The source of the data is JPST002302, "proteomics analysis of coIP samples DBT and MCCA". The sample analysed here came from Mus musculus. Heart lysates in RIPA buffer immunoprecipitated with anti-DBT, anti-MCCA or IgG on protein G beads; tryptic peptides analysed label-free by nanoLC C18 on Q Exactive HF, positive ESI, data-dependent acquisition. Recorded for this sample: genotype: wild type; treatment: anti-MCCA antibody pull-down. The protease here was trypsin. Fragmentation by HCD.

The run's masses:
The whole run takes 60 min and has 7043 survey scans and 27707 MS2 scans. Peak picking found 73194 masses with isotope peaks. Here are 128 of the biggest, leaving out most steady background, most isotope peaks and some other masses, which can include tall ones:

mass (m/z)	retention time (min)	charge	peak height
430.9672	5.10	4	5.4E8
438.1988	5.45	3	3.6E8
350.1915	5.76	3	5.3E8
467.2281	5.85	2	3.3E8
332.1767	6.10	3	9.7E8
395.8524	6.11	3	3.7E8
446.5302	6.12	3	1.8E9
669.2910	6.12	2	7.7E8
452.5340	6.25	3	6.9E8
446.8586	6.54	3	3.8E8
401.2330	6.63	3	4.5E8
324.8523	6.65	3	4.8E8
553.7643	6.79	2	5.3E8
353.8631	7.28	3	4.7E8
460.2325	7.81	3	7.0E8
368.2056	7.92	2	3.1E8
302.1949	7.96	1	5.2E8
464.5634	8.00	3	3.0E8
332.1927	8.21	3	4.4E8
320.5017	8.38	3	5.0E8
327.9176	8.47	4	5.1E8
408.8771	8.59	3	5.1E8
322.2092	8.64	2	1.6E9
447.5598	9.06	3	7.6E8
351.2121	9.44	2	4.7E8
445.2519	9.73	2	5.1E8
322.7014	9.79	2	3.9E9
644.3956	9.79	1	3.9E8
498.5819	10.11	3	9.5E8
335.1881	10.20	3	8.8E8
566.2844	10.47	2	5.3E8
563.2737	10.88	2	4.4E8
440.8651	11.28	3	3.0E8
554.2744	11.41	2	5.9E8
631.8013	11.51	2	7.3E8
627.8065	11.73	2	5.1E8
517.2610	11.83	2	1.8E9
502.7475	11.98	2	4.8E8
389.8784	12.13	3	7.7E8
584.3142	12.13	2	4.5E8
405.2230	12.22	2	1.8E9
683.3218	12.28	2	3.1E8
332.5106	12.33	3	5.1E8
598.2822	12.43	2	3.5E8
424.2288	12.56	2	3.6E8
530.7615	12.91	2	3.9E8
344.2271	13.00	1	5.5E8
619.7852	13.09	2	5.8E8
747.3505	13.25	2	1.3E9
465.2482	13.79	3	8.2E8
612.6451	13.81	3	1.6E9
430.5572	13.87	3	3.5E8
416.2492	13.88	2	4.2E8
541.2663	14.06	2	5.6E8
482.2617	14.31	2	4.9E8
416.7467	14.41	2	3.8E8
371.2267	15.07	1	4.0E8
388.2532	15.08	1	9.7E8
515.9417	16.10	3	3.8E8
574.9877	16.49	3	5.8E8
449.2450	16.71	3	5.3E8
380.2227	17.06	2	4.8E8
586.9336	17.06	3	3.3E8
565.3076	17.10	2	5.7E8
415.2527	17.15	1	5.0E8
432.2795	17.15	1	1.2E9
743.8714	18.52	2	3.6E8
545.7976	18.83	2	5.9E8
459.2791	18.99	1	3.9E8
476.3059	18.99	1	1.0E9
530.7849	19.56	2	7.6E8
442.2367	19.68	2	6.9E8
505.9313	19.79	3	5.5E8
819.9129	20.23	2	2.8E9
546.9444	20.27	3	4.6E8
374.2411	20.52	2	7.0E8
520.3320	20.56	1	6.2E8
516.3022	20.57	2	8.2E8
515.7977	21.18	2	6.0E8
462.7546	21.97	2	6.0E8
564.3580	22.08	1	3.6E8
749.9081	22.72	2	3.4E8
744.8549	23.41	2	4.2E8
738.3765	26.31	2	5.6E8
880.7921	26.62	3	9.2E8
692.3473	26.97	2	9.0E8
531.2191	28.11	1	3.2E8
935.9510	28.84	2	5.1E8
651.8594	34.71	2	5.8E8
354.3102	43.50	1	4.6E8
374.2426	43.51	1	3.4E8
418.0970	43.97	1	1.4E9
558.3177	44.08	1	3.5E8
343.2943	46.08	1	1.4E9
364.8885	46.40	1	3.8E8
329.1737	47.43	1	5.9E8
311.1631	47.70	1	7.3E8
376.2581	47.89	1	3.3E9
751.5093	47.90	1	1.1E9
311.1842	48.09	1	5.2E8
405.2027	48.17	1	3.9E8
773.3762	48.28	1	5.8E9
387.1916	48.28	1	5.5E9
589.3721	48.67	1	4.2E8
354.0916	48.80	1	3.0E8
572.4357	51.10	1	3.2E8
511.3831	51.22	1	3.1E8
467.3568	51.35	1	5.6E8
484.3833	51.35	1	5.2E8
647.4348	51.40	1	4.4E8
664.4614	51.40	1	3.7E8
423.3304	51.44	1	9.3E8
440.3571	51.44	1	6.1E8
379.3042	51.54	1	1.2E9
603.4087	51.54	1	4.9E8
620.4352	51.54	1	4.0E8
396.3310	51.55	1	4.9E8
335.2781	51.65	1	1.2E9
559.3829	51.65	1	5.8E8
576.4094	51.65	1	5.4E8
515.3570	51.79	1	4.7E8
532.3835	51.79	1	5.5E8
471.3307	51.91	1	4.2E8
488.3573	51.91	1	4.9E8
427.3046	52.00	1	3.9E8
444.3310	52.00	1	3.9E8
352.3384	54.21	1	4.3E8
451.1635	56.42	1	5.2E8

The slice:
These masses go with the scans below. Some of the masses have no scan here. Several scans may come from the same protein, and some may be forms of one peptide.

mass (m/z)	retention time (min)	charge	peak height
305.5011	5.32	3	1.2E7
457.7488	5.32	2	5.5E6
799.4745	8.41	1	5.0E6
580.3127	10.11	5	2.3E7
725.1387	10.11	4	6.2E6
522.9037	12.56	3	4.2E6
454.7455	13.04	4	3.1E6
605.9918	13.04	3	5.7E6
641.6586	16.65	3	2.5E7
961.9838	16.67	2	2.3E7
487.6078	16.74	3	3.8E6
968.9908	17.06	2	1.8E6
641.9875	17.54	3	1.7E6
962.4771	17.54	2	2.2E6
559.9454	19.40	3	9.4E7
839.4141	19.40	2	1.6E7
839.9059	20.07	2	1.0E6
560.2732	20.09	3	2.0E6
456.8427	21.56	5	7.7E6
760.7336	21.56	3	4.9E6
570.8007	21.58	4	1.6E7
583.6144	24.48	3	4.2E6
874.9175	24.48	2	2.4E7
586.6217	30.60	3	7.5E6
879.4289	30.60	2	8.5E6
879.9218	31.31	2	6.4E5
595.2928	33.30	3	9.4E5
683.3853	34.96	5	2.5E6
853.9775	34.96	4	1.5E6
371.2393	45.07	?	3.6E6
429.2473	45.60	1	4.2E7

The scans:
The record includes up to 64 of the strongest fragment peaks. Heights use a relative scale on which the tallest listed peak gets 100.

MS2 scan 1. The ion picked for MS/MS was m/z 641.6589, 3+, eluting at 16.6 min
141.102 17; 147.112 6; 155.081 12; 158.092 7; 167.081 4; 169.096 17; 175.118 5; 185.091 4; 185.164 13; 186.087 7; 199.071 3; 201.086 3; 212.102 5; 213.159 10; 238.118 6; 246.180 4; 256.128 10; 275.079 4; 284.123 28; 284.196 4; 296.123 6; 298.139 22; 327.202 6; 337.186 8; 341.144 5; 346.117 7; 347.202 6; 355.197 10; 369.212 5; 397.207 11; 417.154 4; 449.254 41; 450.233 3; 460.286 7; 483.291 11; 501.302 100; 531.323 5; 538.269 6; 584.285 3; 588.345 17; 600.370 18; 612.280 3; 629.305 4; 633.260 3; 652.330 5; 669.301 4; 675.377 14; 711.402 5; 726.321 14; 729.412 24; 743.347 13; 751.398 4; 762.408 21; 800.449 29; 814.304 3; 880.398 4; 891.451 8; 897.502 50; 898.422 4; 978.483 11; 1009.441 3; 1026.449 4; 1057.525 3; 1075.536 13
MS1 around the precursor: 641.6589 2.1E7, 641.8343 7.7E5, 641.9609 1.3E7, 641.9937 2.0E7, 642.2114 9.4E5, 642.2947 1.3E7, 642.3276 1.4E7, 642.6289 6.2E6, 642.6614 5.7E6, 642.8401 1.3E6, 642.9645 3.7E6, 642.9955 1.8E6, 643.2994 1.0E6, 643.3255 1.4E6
Putative IDs:
1. VLAC[Carbamidomethyl]NAGGPGEPAEVPGTVK (prob. 0.99)
Labelled peaks: y1+ +K 147.112; y2+ +V 246.180; y5+ +PGT 501.302; y6+ +V 600.370; y7+ +E 729.412; y8+ +A 800.449; y9+ +P 897.502; y9++ 449.254; b2+ +VL 213.159; b3+ +A 284.196; b6+ +C[Carbamidomethyl]NA 629.305; b8+ +GG 743.347; y5-H2O+ 483.291; y7-H2O+ 711.402; b6-NH3+ 612.280; b7-NH3+ 669.301; b8-NH3+ 726.321; b10-NH3+ 880.398; b11-NH3+ 1009.441; a2+ 185.164; internal PA-CO 141.102; internal GP 155.081; internal PA 169.096; internal AE 201.086; internal GGP 212.102; internal PGT-H2O 238.118; internal PGT 256.128; internal C[Carbamidomethyl]N 275.079; internal PGE 284.123; internal EPA 298.139; internal GPGE 341.144; internal AC[Carbamidomethyl]N 346.117; internal VPGT 355.197; internal PAEV 397.207; internal AC[Carbamidomethyl]NA 417.154
Further peaks fit a co-eluting peptide: NAADNFSEPSESSGAITAR (3+, m/z 641.96): y1+ 175.118; b2+ 186.087; y3+ 347.202; y4+ 460.286; y5+ 531.323; y6+ 588.345; b6+ 633.260; y7+ 675.377; y8+ 762.408; y9+ 891.451; y10+ 978.483; y11+ 1075.536

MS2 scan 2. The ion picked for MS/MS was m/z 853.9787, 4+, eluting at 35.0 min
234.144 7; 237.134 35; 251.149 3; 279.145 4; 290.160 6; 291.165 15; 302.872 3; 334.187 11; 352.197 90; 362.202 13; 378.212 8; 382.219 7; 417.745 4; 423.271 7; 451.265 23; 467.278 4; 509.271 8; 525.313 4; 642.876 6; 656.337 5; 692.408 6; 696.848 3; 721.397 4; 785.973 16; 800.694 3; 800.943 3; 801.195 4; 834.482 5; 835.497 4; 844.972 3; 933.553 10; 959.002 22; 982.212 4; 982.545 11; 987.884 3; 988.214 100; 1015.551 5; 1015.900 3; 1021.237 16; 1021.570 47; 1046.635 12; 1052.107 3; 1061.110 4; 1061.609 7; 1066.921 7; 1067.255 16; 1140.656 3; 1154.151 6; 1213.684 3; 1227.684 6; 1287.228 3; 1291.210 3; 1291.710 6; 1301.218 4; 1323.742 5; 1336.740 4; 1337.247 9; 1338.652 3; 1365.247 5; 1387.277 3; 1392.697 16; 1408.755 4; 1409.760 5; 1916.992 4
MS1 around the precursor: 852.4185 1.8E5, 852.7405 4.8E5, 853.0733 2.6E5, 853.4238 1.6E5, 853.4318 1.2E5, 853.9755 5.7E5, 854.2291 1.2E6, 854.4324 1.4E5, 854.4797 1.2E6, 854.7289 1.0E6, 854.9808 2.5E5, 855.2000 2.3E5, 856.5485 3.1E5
Putative IDs:
1. TIHVPAGRPIELVIPITGRPPPTASWFFAGSK (prob. 0.90)
Labelled peaks: y2+ +SK 234.144; y3+ +G 291.165; y4+ +A 362.202; y5+ +F 509.271; y6+ +F 656.337; y13+ 1392.697; y13++ 696.848; y18+ 1916.992; y18++ 959.002; y19++ +I 1015.551; y24++ 1291.210; y28+++ 988.214; y29+++ +V 1021.237; y30+++ +H 1066.921; b3+ +TIH 352.197; b4+ +V 451.265; b12++ 642.876; b13++ +V 692.408; b3-H2O+ 334.187; a4+ 423.271; internal HV 237.134; internal IH 251.149; internal PAGR 382.219; internal PITGR 525.313; y29+++ isotope 1021.570; y30+++ isotope 1067.255; y24++ isotope 1291.710

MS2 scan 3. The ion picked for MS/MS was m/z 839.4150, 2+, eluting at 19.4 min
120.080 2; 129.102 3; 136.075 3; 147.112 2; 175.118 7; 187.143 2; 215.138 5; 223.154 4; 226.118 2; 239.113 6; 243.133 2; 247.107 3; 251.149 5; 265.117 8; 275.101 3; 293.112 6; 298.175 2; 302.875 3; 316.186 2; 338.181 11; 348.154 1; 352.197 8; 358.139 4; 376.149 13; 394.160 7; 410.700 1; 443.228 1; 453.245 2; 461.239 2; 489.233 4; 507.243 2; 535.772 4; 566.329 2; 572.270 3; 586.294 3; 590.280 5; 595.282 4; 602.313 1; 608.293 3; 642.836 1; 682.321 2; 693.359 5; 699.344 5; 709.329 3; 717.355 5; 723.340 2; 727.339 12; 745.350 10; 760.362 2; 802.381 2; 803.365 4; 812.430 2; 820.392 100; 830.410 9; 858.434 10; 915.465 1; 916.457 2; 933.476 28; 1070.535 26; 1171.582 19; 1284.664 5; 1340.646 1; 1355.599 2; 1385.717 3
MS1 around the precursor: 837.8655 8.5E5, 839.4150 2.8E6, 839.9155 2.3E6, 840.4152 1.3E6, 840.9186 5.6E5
Putative IDs:
1. EYTLTHLPQGAEYR (prob. 0.99)
Labelled peaks: y1+ +R 175.118; y2+ +Y 338.181; y5+ +GAE 595.282; y6+ +Q 723.340; y7+ +P 820.392; y7++ 410.700; y8+ +L 933.476; y9+ +H 1070.535; y9++ 535.772; y10+ +T 1171.582; y10++ 586.294; y11+ +L 1284.664; y11++ 642.836; y12+ +T 1385.717; y12++ 693.359; b2+ +EY 293.112; b3+ +T 394.160; b4+ +L 507.243; b5+ +T 608.293; b6+ +H 745.350; b7+ +L 858.434; b12+ 1340.646; y7-H2O+ 802.381; y7-NH3+ 803.365; y8-H2O+ 915.465; y8-NH3+ 916.457; b2-H2O+ 275.101; b3-H2O+ 376.149; b4-H2O+ 489.233; b5-H2O+ 590.280; b6-H2O+ 727.339; a2+ 265.117; a6+ 717.355; parent-H2O++ 830.410; internal TL-CO 187.143; internal TL 215.138; internal HL-CO 223.154; internal PQ 226.118; internal TH 239.113; internal HL 251.149; internal TLT-H2O 298.175; internal TLT 316.186; internal LTH 352.197; internal TLTH 453.245; imm(Y) 136.075

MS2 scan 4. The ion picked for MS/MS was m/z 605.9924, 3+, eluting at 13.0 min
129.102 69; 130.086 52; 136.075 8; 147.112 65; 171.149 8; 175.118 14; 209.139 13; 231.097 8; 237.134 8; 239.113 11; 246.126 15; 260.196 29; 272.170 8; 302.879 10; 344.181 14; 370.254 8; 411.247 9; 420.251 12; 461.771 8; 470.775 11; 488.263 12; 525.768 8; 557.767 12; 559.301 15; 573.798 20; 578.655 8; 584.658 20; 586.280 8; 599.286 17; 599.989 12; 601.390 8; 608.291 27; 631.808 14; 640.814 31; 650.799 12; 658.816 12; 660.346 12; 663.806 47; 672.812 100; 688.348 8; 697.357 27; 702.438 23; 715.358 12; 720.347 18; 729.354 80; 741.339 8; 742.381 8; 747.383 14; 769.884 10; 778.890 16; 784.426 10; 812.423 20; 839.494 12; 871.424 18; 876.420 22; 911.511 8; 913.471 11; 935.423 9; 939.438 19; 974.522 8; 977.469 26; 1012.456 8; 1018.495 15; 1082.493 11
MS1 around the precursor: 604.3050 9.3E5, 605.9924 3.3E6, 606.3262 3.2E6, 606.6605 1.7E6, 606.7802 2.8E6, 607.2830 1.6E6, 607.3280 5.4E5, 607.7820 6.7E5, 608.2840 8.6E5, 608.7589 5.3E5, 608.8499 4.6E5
Putative IDs:
1. RAM[Oxidation]IATSETHTELVIK (prob. 0.99)
Labelled peaks: y1+ +K 147.112; y2+ +I 260.196; y5+ +ELV 601.390; y6+ +T 702.438; y7+ +H 839.494; y7++ 420.251; y8++ +T 470.775; b4+ 488.263; b5+ +A 559.301; b6+ +T 660.346; b7+ +S 747.383; b8+ +E 876.420; b9+ +T 977.469; b10++ +H 557.767; b11++ +T 608.291; b12++ +E 672.812; b13++ +L 729.354; b14++ +V 778.890; y1-H2O+ 129.102; y1-NH3+ 130.086; y7-H2O++ 411.247; y8-H2O++ 461.771; b8-CH4SO+ 812.423; b9-CH4SO+ 913.471; b11-H2O++ 599.286; b12-H2O++ 663.806; b13-H2O++ 720.347; b14-H2O++ 769.884; parent-CH4SO+++ 584.658; parent-H2O+++ 599.989; internal ET 231.097; internal TH 239.113; internal TEL 344.181

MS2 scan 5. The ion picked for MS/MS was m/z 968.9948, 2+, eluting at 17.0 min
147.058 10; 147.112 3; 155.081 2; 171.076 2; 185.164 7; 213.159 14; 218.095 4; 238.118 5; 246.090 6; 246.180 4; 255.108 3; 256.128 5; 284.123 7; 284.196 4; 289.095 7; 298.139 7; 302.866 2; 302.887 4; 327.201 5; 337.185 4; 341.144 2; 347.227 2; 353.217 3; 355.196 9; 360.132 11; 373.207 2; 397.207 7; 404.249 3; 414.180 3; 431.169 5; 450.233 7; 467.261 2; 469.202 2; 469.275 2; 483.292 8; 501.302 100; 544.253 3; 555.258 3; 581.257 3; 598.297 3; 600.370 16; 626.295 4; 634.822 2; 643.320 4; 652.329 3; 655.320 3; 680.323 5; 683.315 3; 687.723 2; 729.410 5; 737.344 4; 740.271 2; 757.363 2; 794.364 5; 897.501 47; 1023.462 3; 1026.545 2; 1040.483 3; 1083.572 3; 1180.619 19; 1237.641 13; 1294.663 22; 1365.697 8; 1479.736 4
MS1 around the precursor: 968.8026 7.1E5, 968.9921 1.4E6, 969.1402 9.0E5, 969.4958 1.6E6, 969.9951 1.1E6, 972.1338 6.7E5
Against scan 1, the neutral mass is about 14.02 Da heavier. The peaks in common include that scan's b2+, b3+, y1+, y2+, y5+, y6+, y7+ and y9+. Moved by the same mass: scan 1's b6+ to 643.320, b8+ to 757.363.
Putative IDs:
1. VLAC[Propionamide]NAGGPGEPAEVPGTVK (prob. 0.90)
Labelled peaks: y1+ +K 147.112; y2+ +V 246.180; y3+ +T 347.227; y4+ +G 404.249; y5+ +P 501.302; y6+ +V 600.370; y7+ +E 729.410; y9+ +PA 897.501; y10+ +E 1026.545; y11+ +G 1083.572; y12+ +P 1180.619; y13+ +G 1237.641; y14+ +G 1294.663; y15+ +A 1365.697; y16+ +N 1479.736; b2+ +VL 213.159; b3+ +A 284.196; b6+ +C[Propionamide]NA 643.320; b8+ +GG 757.363; b11+ +PGE 1040.483; y5-H2O+ 483.292; b5-NH3+ 555.258; b6-NH3+ 626.295; b7-NH3+ 683.315; b11-NH3+ 1023.462; a2+ 185.164; internal GP 155.081; internal AC[Propionamide]-CO 218.095; internal PGT-H2O 238.118; internal AC[Propionamide] 246.090; internal PGT 256.128; internal PGE 284.123; internal C[Propionamide]N 289.095; internal EPA 298.139; internal GPGE 341.144; internal VPGT 355.196; internal AC[Propionamide]N 360.132; internal PAEV 397.207; internal AC[Propionamide]NA 431.169; internal PGEPAE 581.257

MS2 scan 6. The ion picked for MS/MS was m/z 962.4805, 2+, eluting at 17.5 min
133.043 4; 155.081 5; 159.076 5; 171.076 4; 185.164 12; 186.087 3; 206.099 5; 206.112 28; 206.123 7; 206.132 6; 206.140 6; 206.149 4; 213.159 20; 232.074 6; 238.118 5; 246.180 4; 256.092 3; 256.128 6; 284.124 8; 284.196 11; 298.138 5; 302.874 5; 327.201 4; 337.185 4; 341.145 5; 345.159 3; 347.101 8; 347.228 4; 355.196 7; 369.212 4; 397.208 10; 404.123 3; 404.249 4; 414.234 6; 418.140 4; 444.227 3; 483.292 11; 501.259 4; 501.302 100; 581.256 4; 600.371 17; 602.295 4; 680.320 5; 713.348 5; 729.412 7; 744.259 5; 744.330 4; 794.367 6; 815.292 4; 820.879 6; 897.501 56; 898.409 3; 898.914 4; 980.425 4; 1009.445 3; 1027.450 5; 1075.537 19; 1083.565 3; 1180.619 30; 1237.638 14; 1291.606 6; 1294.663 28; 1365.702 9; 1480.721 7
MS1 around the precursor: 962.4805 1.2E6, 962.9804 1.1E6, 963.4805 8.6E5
Compared with scan 1, this peptide measures about 0.99 Da heavier. Shared peaks include scan 1's b2+, b3+, y2+, y5+, y6+, y7+ and y9+. Moved by the same mass: scan 1's b8+ to 744.330.
Putative IDs:
1. VLAC[Carbamidomethyl]N[Deamidated]AGGPGEPAEVPGTVK (prob. 0.99)
Labelled peaks: y2+ +VK 246.180; y3+ +T 347.228; y4+ +G 404.249; y5+ +P 501.302; y6+ +V 600.371; y7+ +E 729.412; y9+ +PA 897.501; y11+ +GE 1083.565; y12+ +P 1180.619; y13+ +G 1237.638; y14+ +G 1294.663; y15+ +A 1365.702; y16+ +N[Deamidated] 1480.721; y17++ +C[Carbamidomethyl] 820.879; b2+ +VL 213.159; b3+ +A 284.196; b4+ +C[Carbamidomethyl] 444.227; b8+ 744.330; b10+ +PG 898.409; b11+ +E 1027.450; y5-H2O+ 483.292; b11-H2O+ 1009.445; a2+ 185.164; internal GP 155.081; internal GT 159.076; internal AGG 186.087; internal AC[Carbamidomethyl] 232.074; internal PGT-H2O 238.118; internal PGT 256.128; internal PGE 284.124; internal EPA 298.138; internal GPGE 341.145; internal LAC[Carbamidomethyl] 345.159; internal AC[Carbamidomethyl]N[Deamidated] 347.101; internal VPGT 355.196; internal PAEV 397.208; internal C[Carbamidomethyl]N[Deamidated]AG 404.123; internal AC[Carbamidomethyl]N[Deamidated]A 418.140; internal PGEPAE 581.256; imm(C(cam)) 133.043

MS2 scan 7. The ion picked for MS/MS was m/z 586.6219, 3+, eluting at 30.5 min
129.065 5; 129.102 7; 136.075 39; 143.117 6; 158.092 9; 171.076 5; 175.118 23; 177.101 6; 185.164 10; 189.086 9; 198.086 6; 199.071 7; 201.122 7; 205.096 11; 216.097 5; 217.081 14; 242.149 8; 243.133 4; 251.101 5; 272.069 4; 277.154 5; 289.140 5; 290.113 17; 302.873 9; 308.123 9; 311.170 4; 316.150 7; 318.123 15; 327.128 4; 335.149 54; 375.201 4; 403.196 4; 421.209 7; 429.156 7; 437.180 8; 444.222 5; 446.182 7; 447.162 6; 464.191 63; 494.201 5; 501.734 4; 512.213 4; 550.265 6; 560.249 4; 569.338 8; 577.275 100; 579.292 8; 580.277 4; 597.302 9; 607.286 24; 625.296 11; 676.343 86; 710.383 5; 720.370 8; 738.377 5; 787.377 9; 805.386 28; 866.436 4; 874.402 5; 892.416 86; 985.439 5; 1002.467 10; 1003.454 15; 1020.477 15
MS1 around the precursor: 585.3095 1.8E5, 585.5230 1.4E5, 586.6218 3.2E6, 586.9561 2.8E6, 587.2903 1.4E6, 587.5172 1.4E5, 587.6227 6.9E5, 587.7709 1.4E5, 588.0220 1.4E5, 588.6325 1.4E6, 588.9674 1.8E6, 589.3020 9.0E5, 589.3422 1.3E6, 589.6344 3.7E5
Putative IDs:
1. FGIGSYLQSEVIEC[Carbamidomethyl]R (prob. 0.99)
Labelled peaks: y1+ +R 175.118; y2+ +C[Carbamidomethyl] 335.149; y3+ +E 464.191; y4+ +I 577.275; y4++ 289.140; y5+ +V 676.343; y6+ +E 805.386; y6++ 403.196; y7+ +S 892.416; y8+ +Q 1020.477; b2+ +FG 205.096; b4+ +IG 375.201; b6+ +SY 625.296; b7+ +L 738.377; b8+ +Q 866.436; y1-NH3+ 158.092; y2-NH3+ 318.123; y3-H2O+ 446.182; y3-NH3+ 447.162; y4-NH3+ 560.249; y6-H2O+ 787.377; y7-H2O+ 874.402; y8-H2O+ 1002.467; y8-NH3+ 1003.454; y8-H2O++ 501.734; b5-H2O+ 444.222; b6-H2O+ 607.286; b7-H2O+ 720.370; a2+ 177.101; a6+ 597.302; a7+ 710.383; internal SE-CO 189.086; internal QS-H2O 198.086; internal SE-H2O 199.071; internal QS 216.097; internal SE 217.081; internal LQ 242.149; internal IE 243.133; internal SY 251.101; internal YL 277.154; internal GSY-H2O 290.113; internal GSY 308.123; internal SEV 316.150; internal IGSY 421.209; imm(Y) 136.075

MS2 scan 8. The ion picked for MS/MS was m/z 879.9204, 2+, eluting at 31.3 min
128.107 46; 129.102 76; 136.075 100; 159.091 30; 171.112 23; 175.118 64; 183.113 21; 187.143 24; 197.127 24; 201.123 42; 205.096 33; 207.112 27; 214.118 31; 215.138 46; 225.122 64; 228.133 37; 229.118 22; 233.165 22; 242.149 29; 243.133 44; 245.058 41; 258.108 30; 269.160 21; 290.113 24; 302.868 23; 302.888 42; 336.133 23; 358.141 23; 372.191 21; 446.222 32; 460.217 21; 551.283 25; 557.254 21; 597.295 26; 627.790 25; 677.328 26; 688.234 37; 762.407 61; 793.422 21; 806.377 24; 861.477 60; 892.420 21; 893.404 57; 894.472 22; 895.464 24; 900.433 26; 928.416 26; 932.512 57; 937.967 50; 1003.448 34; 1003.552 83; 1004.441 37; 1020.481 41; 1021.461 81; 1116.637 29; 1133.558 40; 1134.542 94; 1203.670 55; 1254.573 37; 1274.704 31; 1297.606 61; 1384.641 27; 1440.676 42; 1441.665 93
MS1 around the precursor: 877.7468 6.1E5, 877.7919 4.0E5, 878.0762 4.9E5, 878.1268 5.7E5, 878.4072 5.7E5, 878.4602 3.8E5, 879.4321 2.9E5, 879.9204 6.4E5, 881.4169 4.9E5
Compared with scan 7, the neutral mass is about 0.98 Da heavier. Shared peaks include that scan's b2+, y1+ and y7+. Shifted by that mass: scan 7's y8+ to 1021.461.
Putative IDs:
1. FGIGSYLQ[Deamidated]SEVIEC[Carbamidomethyl]R (prob. 0.55)
Labelled peaks: y1+ +R 175.118; y7+ 892.420; y8+ +Q[Deamidated] 1021.461; y9+ +L 1134.542; y10+ +Y 1297.606; y11+ +S 1384.641; y12+ +G 1441.665; y14++ +GI 806.377; b2+ +FG 205.096; y8-H2O+ 1003.448; y8-NH3+ 1004.441; internal GIG 228.133; imm(Y) 136.075

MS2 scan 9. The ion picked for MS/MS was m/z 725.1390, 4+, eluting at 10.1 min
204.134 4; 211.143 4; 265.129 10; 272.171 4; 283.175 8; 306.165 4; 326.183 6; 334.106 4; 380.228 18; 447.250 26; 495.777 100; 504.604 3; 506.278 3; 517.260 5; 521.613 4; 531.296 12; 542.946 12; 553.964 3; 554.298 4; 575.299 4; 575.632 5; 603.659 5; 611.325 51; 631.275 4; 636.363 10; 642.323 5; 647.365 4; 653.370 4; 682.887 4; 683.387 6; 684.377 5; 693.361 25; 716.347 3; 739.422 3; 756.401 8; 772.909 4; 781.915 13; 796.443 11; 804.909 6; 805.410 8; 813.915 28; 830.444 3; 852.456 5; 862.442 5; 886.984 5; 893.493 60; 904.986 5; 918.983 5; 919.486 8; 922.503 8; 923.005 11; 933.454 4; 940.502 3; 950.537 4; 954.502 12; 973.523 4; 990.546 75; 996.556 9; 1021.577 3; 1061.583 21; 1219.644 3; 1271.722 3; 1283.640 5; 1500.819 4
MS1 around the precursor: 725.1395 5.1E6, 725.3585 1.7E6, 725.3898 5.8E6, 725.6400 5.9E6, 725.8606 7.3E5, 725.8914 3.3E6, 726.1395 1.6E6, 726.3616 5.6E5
Putative IDs:
1. GTGKPSRPSKPTVAM[Oxidation]DPIAPPGKPQNPR (prob. 0.99)
Labelled peaks: y2+ +PR 272.171; y5+ +PQN 611.325; y5++ 306.165; y6+ +K 739.422; y7+ +G 796.443; y8+ +P 893.493; y8++ 447.250; y9+ +P 990.546; y9++ 495.777; y10+ +A 1061.583; y10++ 531.296; y12+ +PI 1271.722; y12++ 636.363; b7+ 684.377; b10+ +PSK 996.556; b13++ +PTV 647.365; b14++ +A 682.887; b15++ +M[Oxidation] 756.401; b15+++ 504.604; b16++ +D 813.915; b16+++ 542.946; b17++ +P 862.442; b17+++ 575.299; b18++ +I 918.983; b19++ +A 954.502; y9-NH3+ 973.523; b4-H2O+ 326.183; b16-H2O++ 804.909; internal PI 211.143; internal GKP 283.175; internal AM[Oxidation]D 334.106; internal PPGK 380.228; internal PTVAM[Oxidation]D 631.275; internal PSRPSK 653.370; b17+++ isotope 575.632; b14++ isotope 683.387; b16-H2O++ isotope 805.410; b18++ isotope 919.486

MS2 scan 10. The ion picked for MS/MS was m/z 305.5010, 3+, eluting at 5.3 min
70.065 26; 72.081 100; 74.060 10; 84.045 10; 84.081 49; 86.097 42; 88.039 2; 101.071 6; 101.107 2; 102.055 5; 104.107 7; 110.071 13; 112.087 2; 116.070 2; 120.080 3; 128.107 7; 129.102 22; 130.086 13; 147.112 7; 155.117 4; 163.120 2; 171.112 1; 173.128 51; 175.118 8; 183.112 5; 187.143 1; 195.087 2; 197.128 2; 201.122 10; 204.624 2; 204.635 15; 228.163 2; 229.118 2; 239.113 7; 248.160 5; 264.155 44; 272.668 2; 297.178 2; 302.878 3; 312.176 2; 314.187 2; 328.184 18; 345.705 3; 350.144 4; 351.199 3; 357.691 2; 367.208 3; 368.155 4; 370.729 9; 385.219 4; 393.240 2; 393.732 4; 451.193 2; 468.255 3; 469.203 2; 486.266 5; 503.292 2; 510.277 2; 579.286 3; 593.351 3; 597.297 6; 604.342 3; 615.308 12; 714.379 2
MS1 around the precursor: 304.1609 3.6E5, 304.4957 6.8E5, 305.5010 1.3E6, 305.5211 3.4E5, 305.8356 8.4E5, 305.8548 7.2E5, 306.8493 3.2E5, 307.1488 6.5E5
Putative IDs:
1. VTVETHTK (prob. 0.99)
Labelled peaks: y1+ +K 147.112; y1++ 74.060; y2+ +T 248.160; y3+ +H 385.219; y4+ +T 486.266; y5+ +E 615.308; y6+ +V 714.379; y6++ 357.691; b2+ +VT 201.122; y1-H2O+ 129.102; y1-NH3+ 130.086; y2-NH3++ 116.070; y3-H2O+ 367.208; y4-H2O+ 468.255; y5-H2O+ 597.297; b2-H2O+ 183.112; a2+ 173.128; internal VE 229.118; internal TH 239.113; internal ETH-H2O 350.144; internal ETH 368.155; internal ETHT 469.203; imm(V) 72.081; imm(E-H2O) 84.045; imm(K-NH3) 84.081; imm(K) 101.107; imm(E) 102.055; imm(H) 110.071

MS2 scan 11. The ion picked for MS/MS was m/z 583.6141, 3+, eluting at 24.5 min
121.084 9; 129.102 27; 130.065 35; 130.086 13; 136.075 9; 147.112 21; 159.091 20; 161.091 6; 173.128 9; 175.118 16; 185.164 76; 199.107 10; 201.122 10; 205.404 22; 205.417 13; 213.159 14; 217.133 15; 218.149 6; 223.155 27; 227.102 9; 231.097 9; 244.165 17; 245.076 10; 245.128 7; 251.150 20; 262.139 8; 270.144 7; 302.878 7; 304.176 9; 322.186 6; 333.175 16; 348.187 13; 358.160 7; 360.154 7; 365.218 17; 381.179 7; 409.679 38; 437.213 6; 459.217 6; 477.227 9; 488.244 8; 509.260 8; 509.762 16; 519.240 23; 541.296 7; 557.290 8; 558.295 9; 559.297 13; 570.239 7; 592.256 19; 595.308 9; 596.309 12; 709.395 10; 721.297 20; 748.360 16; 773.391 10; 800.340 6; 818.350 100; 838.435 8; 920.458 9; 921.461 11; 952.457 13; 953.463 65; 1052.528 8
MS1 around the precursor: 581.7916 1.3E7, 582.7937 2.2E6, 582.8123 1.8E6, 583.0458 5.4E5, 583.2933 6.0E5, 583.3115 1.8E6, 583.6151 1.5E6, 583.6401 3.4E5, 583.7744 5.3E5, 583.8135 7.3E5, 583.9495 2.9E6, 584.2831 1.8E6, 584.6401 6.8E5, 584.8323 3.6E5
Putative IDs:
1. TSVSLAWSVPEDEGGSK (prob. 0.99)
Labelled peaks: y1+ +K 147.112; y4+ +GGS 348.187; y5+ +E 477.227; y6+ +D 592.256; y7+ +E 721.297; y8+ +P 818.350; y8++ 409.679; y9++ +V 459.217; y1-H2O+ 129.102; y1-NH3+ 130.086; y8-H2O+ 800.340; b3-H2O+ 270.144; b6-H2O+ 541.296; a2+ 161.091; imm(W) 159.091

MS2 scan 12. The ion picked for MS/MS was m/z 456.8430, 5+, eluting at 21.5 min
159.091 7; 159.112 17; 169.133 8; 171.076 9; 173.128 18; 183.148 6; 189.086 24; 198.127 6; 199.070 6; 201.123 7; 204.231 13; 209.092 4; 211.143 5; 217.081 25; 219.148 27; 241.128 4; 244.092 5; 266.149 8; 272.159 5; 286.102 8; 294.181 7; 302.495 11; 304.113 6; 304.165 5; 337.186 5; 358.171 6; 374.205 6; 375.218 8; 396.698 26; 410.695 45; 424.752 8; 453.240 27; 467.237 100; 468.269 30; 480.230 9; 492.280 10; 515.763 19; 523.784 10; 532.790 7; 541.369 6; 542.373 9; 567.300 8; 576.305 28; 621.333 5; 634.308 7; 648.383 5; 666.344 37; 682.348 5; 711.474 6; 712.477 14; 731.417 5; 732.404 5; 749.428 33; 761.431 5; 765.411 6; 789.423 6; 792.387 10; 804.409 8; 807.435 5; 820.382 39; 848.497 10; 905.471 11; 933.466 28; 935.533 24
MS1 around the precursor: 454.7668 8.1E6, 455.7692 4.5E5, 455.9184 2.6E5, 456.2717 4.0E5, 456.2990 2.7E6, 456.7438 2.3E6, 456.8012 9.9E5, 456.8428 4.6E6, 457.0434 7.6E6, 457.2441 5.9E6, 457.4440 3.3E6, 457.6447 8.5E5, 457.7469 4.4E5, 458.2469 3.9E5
Putative IDs:
1. DAHRPGWLPVSESVTRPTFK (prob. 0.99)
Labelled peaks: y2+ +FK 294.181; y4+ +PT 492.280; y5+ +R 648.383; y6+ +T 749.428; y6++ 375.218; y7+ +V 848.497; y7++ 424.752; y8+ +S 935.533; y8++ 468.269; y9++ +E 532.790; y10++ +S 576.305; b4+ 480.230; b6+ +PG 634.308; b7+ +W 820.382; b7++ 410.695; b8+ +L 933.466; b8++ 467.237; b9++ +P 515.763; y6-H2O+ 731.417; y6-NH3+ 732.404; y9-H2O++ 523.784; y10-H2O++ 567.300; a7+ 792.387; a8+ 905.471; parent-H2O^5 453.240; internal VT-CO 173.128; internal LP-CO 183.148; internal SE-CO 189.086; internal SE-H2O 199.070; internal VT 201.123; internal LP 211.143; internal SE 217.081; internal SES-H2O 286.102; internal SES 304.113; imm(W) 159.091

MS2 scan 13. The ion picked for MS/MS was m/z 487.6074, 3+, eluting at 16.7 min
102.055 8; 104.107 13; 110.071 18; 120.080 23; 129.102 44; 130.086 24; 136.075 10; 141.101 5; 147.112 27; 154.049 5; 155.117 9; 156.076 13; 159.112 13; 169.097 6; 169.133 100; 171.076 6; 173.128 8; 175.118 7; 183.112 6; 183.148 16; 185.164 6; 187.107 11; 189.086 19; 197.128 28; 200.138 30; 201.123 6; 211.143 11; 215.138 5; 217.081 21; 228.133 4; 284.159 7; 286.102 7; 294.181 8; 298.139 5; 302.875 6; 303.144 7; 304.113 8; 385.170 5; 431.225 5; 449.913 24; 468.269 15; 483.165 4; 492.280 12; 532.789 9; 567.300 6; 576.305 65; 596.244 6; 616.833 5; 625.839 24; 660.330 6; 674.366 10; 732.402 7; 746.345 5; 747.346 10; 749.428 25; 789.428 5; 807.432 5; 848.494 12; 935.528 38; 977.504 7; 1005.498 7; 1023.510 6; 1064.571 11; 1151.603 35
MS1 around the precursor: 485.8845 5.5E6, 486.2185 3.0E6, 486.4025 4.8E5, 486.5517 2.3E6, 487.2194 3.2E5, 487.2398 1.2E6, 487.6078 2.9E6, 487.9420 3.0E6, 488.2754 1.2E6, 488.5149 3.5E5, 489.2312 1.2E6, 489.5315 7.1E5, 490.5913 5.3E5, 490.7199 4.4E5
Compared with scan 12, this peptide measures about 819.38 Da lighter. The peaks in common include that scan's y2+, y4+, y6+, y7+, y8+, y8++, y9++ and y10++.
Putative IDs:
1. LPVSESVTRPTFK (prob. 0.99)
Labelled peaks: y1+ +K 147.112; y2+ +F 294.181; y4+ +PT 492.280; y6+ +TR 749.428; y7+ +V 848.494; y8+ +S 935.528; y8++ 468.269; y9+ +E 1064.571; y9++ 532.789; y10+ +S 1151.603; y10++ 576.305; y11++ +V 625.839; y12++ +P 674.366; y12+++ 449.913; b2+ +LP 211.143; y1-H2O+ 129.102; y1-NH3+ 130.086; y6-NH3+ 732.402; y10-H2O++ 567.300; y11-H2O++ 616.833; a2+ 183.148; internal VS-CO 159.112; internal VS-H2O 169.097; internal PV-CO 169.133; internal VT-CO 173.128; internal VT-H2O 183.112; internal VS 187.107; internal SE-CO 189.086; internal PV 197.128; internal VT 201.123; internal SE 217.081; internal PVS 284.159; internal SES-H2O 286.102; internal SES 304.113; imm(E) 102.055; imm(F) 120.080

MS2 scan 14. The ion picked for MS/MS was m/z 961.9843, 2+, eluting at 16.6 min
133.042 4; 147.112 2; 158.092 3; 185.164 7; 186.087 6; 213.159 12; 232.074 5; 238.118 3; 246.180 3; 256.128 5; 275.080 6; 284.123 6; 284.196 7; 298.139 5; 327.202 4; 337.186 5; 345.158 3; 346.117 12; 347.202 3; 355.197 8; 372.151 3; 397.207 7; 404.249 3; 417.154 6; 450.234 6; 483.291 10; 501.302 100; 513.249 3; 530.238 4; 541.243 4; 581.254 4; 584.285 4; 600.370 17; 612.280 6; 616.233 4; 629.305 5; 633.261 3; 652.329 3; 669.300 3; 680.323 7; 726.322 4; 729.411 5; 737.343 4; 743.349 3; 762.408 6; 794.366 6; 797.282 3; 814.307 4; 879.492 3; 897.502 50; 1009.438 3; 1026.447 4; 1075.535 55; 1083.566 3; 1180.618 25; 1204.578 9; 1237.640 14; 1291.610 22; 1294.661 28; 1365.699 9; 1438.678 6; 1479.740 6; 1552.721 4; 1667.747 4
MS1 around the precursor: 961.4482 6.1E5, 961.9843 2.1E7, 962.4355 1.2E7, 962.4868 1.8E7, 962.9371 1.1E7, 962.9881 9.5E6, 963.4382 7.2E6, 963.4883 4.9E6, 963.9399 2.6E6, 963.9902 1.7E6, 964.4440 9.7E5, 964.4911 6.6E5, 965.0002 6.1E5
The same neutral mass as scan 1, at another charge and at about the same time. The peaks in common include scan 1's b6+, b8+, y1+, y2+, y5+, y6+, y7+ and y9+.
Putative IDs:
1. VLAC[Carbamidomethyl]NAGGPGEPAEVPGTVK (prob. 0.99)
Labelled peaks: y1+ +K 147.112; y2+ +V 246.180; y4+ +GT 404.249; y5+ +P 501.302; y6+ +V 600.370; y7+ +E 729.411; y9+ +PA 897.502; y11+ +GE 1083.566; y12+ +P 1180.618; y13+ +G 1237.640; y14+ +G 1294.661; y15+ +A 1365.699; y16+ +N 1479.740; b2+ +VL 213.159; b3+ +A 284.196; b6+ +C[Carbamidomethyl]NA 629.305; b8+ +GG 743.349; y5-H2O+ 483.291; y9-H2O+ 879.492; b5-NH3+ 541.243; b6-NH3+ 612.280; b7-NH3+ 669.300; b8-NH3+ 726.322; b11-NH3+ 1009.438; a2+ 185.164; internal AC[Carbamidomethyl] 232.074; internal PGT-H2O 238.118; internal PGT 256.128; internal C[Carbamidomethyl]N 275.080; internal PGE 284.123; internal EPA 298.139; internal LAC[Carbamidomethyl] 345.158; internal AC[Carbamidomethyl]N 346.117; internal VPGT 355.197; internal PAEV 397.207; internal AC[Carbamidomethyl]NA 417.154; internal PGEPAE 581.254; imm(C(cam)) 133.042
Further peaks fit a co-eluting peptide: NAADNFSEPSESSGAITAR (2+, m/z 962.44): b2+ 186.087; y3+ 347.202; b4+ 372.151; b6+ 633.261; y8+ 762.408; y11+ 1075.535; y12+ 1204.578; y13+ 1291.610; y14+ 1438.678; y15+ 1552.721; y16+ 1667.747

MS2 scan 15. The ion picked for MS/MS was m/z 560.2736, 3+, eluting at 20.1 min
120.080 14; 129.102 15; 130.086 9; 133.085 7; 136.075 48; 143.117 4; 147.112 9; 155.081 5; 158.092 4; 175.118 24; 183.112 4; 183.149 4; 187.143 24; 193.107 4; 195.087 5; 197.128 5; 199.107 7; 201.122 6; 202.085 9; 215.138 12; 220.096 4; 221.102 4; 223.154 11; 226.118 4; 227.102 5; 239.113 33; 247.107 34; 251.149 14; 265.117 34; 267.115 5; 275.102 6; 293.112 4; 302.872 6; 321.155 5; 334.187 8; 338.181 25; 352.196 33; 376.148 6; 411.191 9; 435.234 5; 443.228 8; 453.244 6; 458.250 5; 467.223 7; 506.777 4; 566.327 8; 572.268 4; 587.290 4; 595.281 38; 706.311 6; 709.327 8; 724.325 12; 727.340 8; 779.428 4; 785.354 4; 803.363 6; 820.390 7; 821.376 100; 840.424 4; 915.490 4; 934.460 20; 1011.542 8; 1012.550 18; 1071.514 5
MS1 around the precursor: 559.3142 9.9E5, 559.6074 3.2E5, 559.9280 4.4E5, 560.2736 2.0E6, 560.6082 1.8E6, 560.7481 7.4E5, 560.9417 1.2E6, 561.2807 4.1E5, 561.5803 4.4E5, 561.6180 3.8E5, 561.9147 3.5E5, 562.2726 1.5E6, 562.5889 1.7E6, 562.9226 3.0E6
Against scan 3, the neutral mass is about 0.98 Da heavier. Recurring here: scan 3's b2+, y1+, y2+ and y5+. Moved by the same mass, divided by the ion's charge: that scan's y6+ to 724.325, y7+ to 821.376, y7++ to 411.191, y8+ to 934.460, y9+ to 1071.514.
Putative IDs:
1. EYTLTHLPQ[Deamidated]GAEYR (prob. 0.99)
Labelled peaks: y1+ +R 175.118; y2+ +Y 338.181; y3+ +E 467.223; y5+ +GA 595.281; y6+ +Q[Deamidated] 724.325; y7+ +P 821.376; y7++ 411.191; y8+ +L 934.460; y9+ +H 1071.514; b2+ +EY 293.112; y1-NH3+ 158.092; y2-NH3+ 321.155; y6-H2O+ 706.311; y7-H2O+ 803.363; b2-H2O+ 275.102; b3-H2O+ 376.148; b6-H2O+ 727.340; b7-H2O+ 840.424; a2+ 265.117; internal TL-CO 187.143; internal TL-H2O 197.128; internal PQ[Deamidated]-CO 199.107; internal TL 215.138; internal TH-H2O 221.102; internal HL-CO 223.154; internal PQ[Deamidated] 227.102; internal TH 239.113; internal HL 251.149; internal LTH-H2O 334.187; internal LTH 352.196; internal TLTH 453.244; imm(Y) 136.075

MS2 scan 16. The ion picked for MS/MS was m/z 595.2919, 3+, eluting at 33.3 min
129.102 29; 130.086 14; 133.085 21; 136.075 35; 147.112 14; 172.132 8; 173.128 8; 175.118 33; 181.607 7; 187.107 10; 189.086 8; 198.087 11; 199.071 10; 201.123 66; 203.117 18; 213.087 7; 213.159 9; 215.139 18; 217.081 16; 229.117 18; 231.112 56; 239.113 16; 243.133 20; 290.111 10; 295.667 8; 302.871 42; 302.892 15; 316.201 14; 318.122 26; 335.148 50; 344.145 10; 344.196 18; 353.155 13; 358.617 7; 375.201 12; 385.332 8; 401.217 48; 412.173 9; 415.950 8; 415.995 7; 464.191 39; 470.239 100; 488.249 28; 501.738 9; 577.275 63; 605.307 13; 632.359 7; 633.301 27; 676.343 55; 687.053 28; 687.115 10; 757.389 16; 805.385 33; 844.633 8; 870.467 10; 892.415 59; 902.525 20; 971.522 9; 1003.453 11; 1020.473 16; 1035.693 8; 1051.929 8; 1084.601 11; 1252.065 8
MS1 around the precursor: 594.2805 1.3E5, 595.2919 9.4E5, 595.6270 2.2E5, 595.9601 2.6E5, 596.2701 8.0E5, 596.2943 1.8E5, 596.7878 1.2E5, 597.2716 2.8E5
Relative to scan 7, the neutral mass is about 26.01 Da heavier. Recurring here: scan 7's y1+, y2+, y3+, y4+, y5+, y6+, y7+ and y8+. Moved by the same mass: that scan's b2+ to 231.112, b4+ to 401.217.
Putative IDs:
1. [Delta:H(2)C(2)]-FGIGSYLQSEVIEC[Carbamidomethyl]R (prob. 0.90)
Labelled peaks: y1+ +R 175.118; y2+ +C[Carbamidomethyl] 335.148; y3+ +E 464.191; y4+ +I 577.275; y5+ +V 676.343; y6+ +E 805.385; y7+ +S 892.415; y8+ +Q 1020.473; b2+ +[Delta:H(2)C(2)]-FG 231.112; b3+ +I 344.196; b4+ +G 401.217; b5+ +S 488.249; y2-NH3+ 318.122; y8-NH3+ 1003.453; y8-H2O++ 501.738; b5-H2O+ 470.239; b6-H2O+ 633.301; a2+ 203.117; a3+ 316.201; internal SE-CO 189.086; internal SE-H2O 199.071; internal EV-CO 201.123; internal VI 213.159; internal IE-CO 215.139; internal SE 217.081; internal EV 229.117; internal IE 243.133; imm(Y) 136.075

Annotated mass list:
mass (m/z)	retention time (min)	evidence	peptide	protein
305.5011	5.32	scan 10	VTVETHTK	Ttn
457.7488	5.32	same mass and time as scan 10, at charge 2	VTVETHTK	Ttn
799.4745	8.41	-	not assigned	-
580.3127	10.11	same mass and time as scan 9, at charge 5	GTGKPSRPSKPTVAM[Oxidation]DPIAPPGKPQNPR	Ttn
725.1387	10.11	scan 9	GTGKPSRPSKPTVAM[Oxidation]DPIAPPGKPQNPR	Ttn
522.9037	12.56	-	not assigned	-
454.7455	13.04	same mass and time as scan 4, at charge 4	RAM[Oxidation]IATSETHTELVIK	Ttn
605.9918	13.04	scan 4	RAM[Oxidation]IATSETHTELVIK	Ttn
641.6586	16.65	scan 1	VLAC[Carbamidomethyl]NAGGPGEPAEVPGTVK	Ttn
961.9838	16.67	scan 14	VLAC[Carbamidomethyl]NAGGPGEPAEVPGTVK	Ttn
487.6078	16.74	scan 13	LPVSESVTRPTFK	Ttn
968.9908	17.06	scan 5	VLAC[Propionamide]NAGGPGEPAEVPGTVK	Ttn
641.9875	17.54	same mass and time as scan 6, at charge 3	VLAC[Carbamidomethyl]N[Deamidated]AGGPGEPAEVPGTVK	Ttn
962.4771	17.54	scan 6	VLAC[Carbamidomethyl]N[Deamidated]AGGPGEPAEVPGTVK	Ttn
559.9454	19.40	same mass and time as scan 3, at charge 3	EYTLTHLPQGAEYR	Ttn
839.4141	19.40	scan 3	EYTLTHLPQGAEYR	Ttn
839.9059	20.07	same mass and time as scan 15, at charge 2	EYTLTHLPQ[Deamidated]GAEYR	Ttn
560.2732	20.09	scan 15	EYTLTHLPQ[Deamidated]GAEYR	Ttn
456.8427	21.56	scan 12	DAHRPGWLPVSESVTRPTFK	Ttn
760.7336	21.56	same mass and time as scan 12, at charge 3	DAHRPGWLPVSESVTRPTFK	Ttn
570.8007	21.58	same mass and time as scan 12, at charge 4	DAHRPGWLPVSESVTRPTFK	Ttn
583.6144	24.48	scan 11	TSVSLAWSVPEDEGGSK	Ttn
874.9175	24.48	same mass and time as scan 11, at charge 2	TSVSLAWSVPEDEGGSK	Ttn
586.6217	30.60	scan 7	FGIGSYLQSEVIEC[Carbamidomethyl]R	Ttn
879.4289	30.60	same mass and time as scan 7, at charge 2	FGIGSYLQSEVIEC[Carbamidomethyl]R	Ttn
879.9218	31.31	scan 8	FGIGSYLQ[Deamidated]SEVIEC[Carbamidomethyl]R (uncertain)	Ttn, if the peptide is right
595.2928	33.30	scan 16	[Delta:H(2)C(2)]-FGIGSYLQSEVIEC[Carbamidomethyl]R	Ttn
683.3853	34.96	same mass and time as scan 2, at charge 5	TIHVPAGRPIELVIPITGRPPPTASWFFAGSK	Ttn
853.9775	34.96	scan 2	TIHVPAGRPIELVIPITGRPPPTASWFFAGSK	Ttn
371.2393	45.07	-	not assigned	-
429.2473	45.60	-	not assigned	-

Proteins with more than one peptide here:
- Scans 1, 2, 3, 4, 5, 6, 7, 9, 10, 11, 12, 13, 14, 15 and 16: 10 peptides of Titin (Ttn, A2ASS6). These scans cover residues 31536-31567, 31574-31581, 31662-31681, 31701-31715, 31802-31829, 31836-31852, 31880-31893, 31896-31915 and 31969-31984 of its 35213 residues. Scan 8 may belong here too.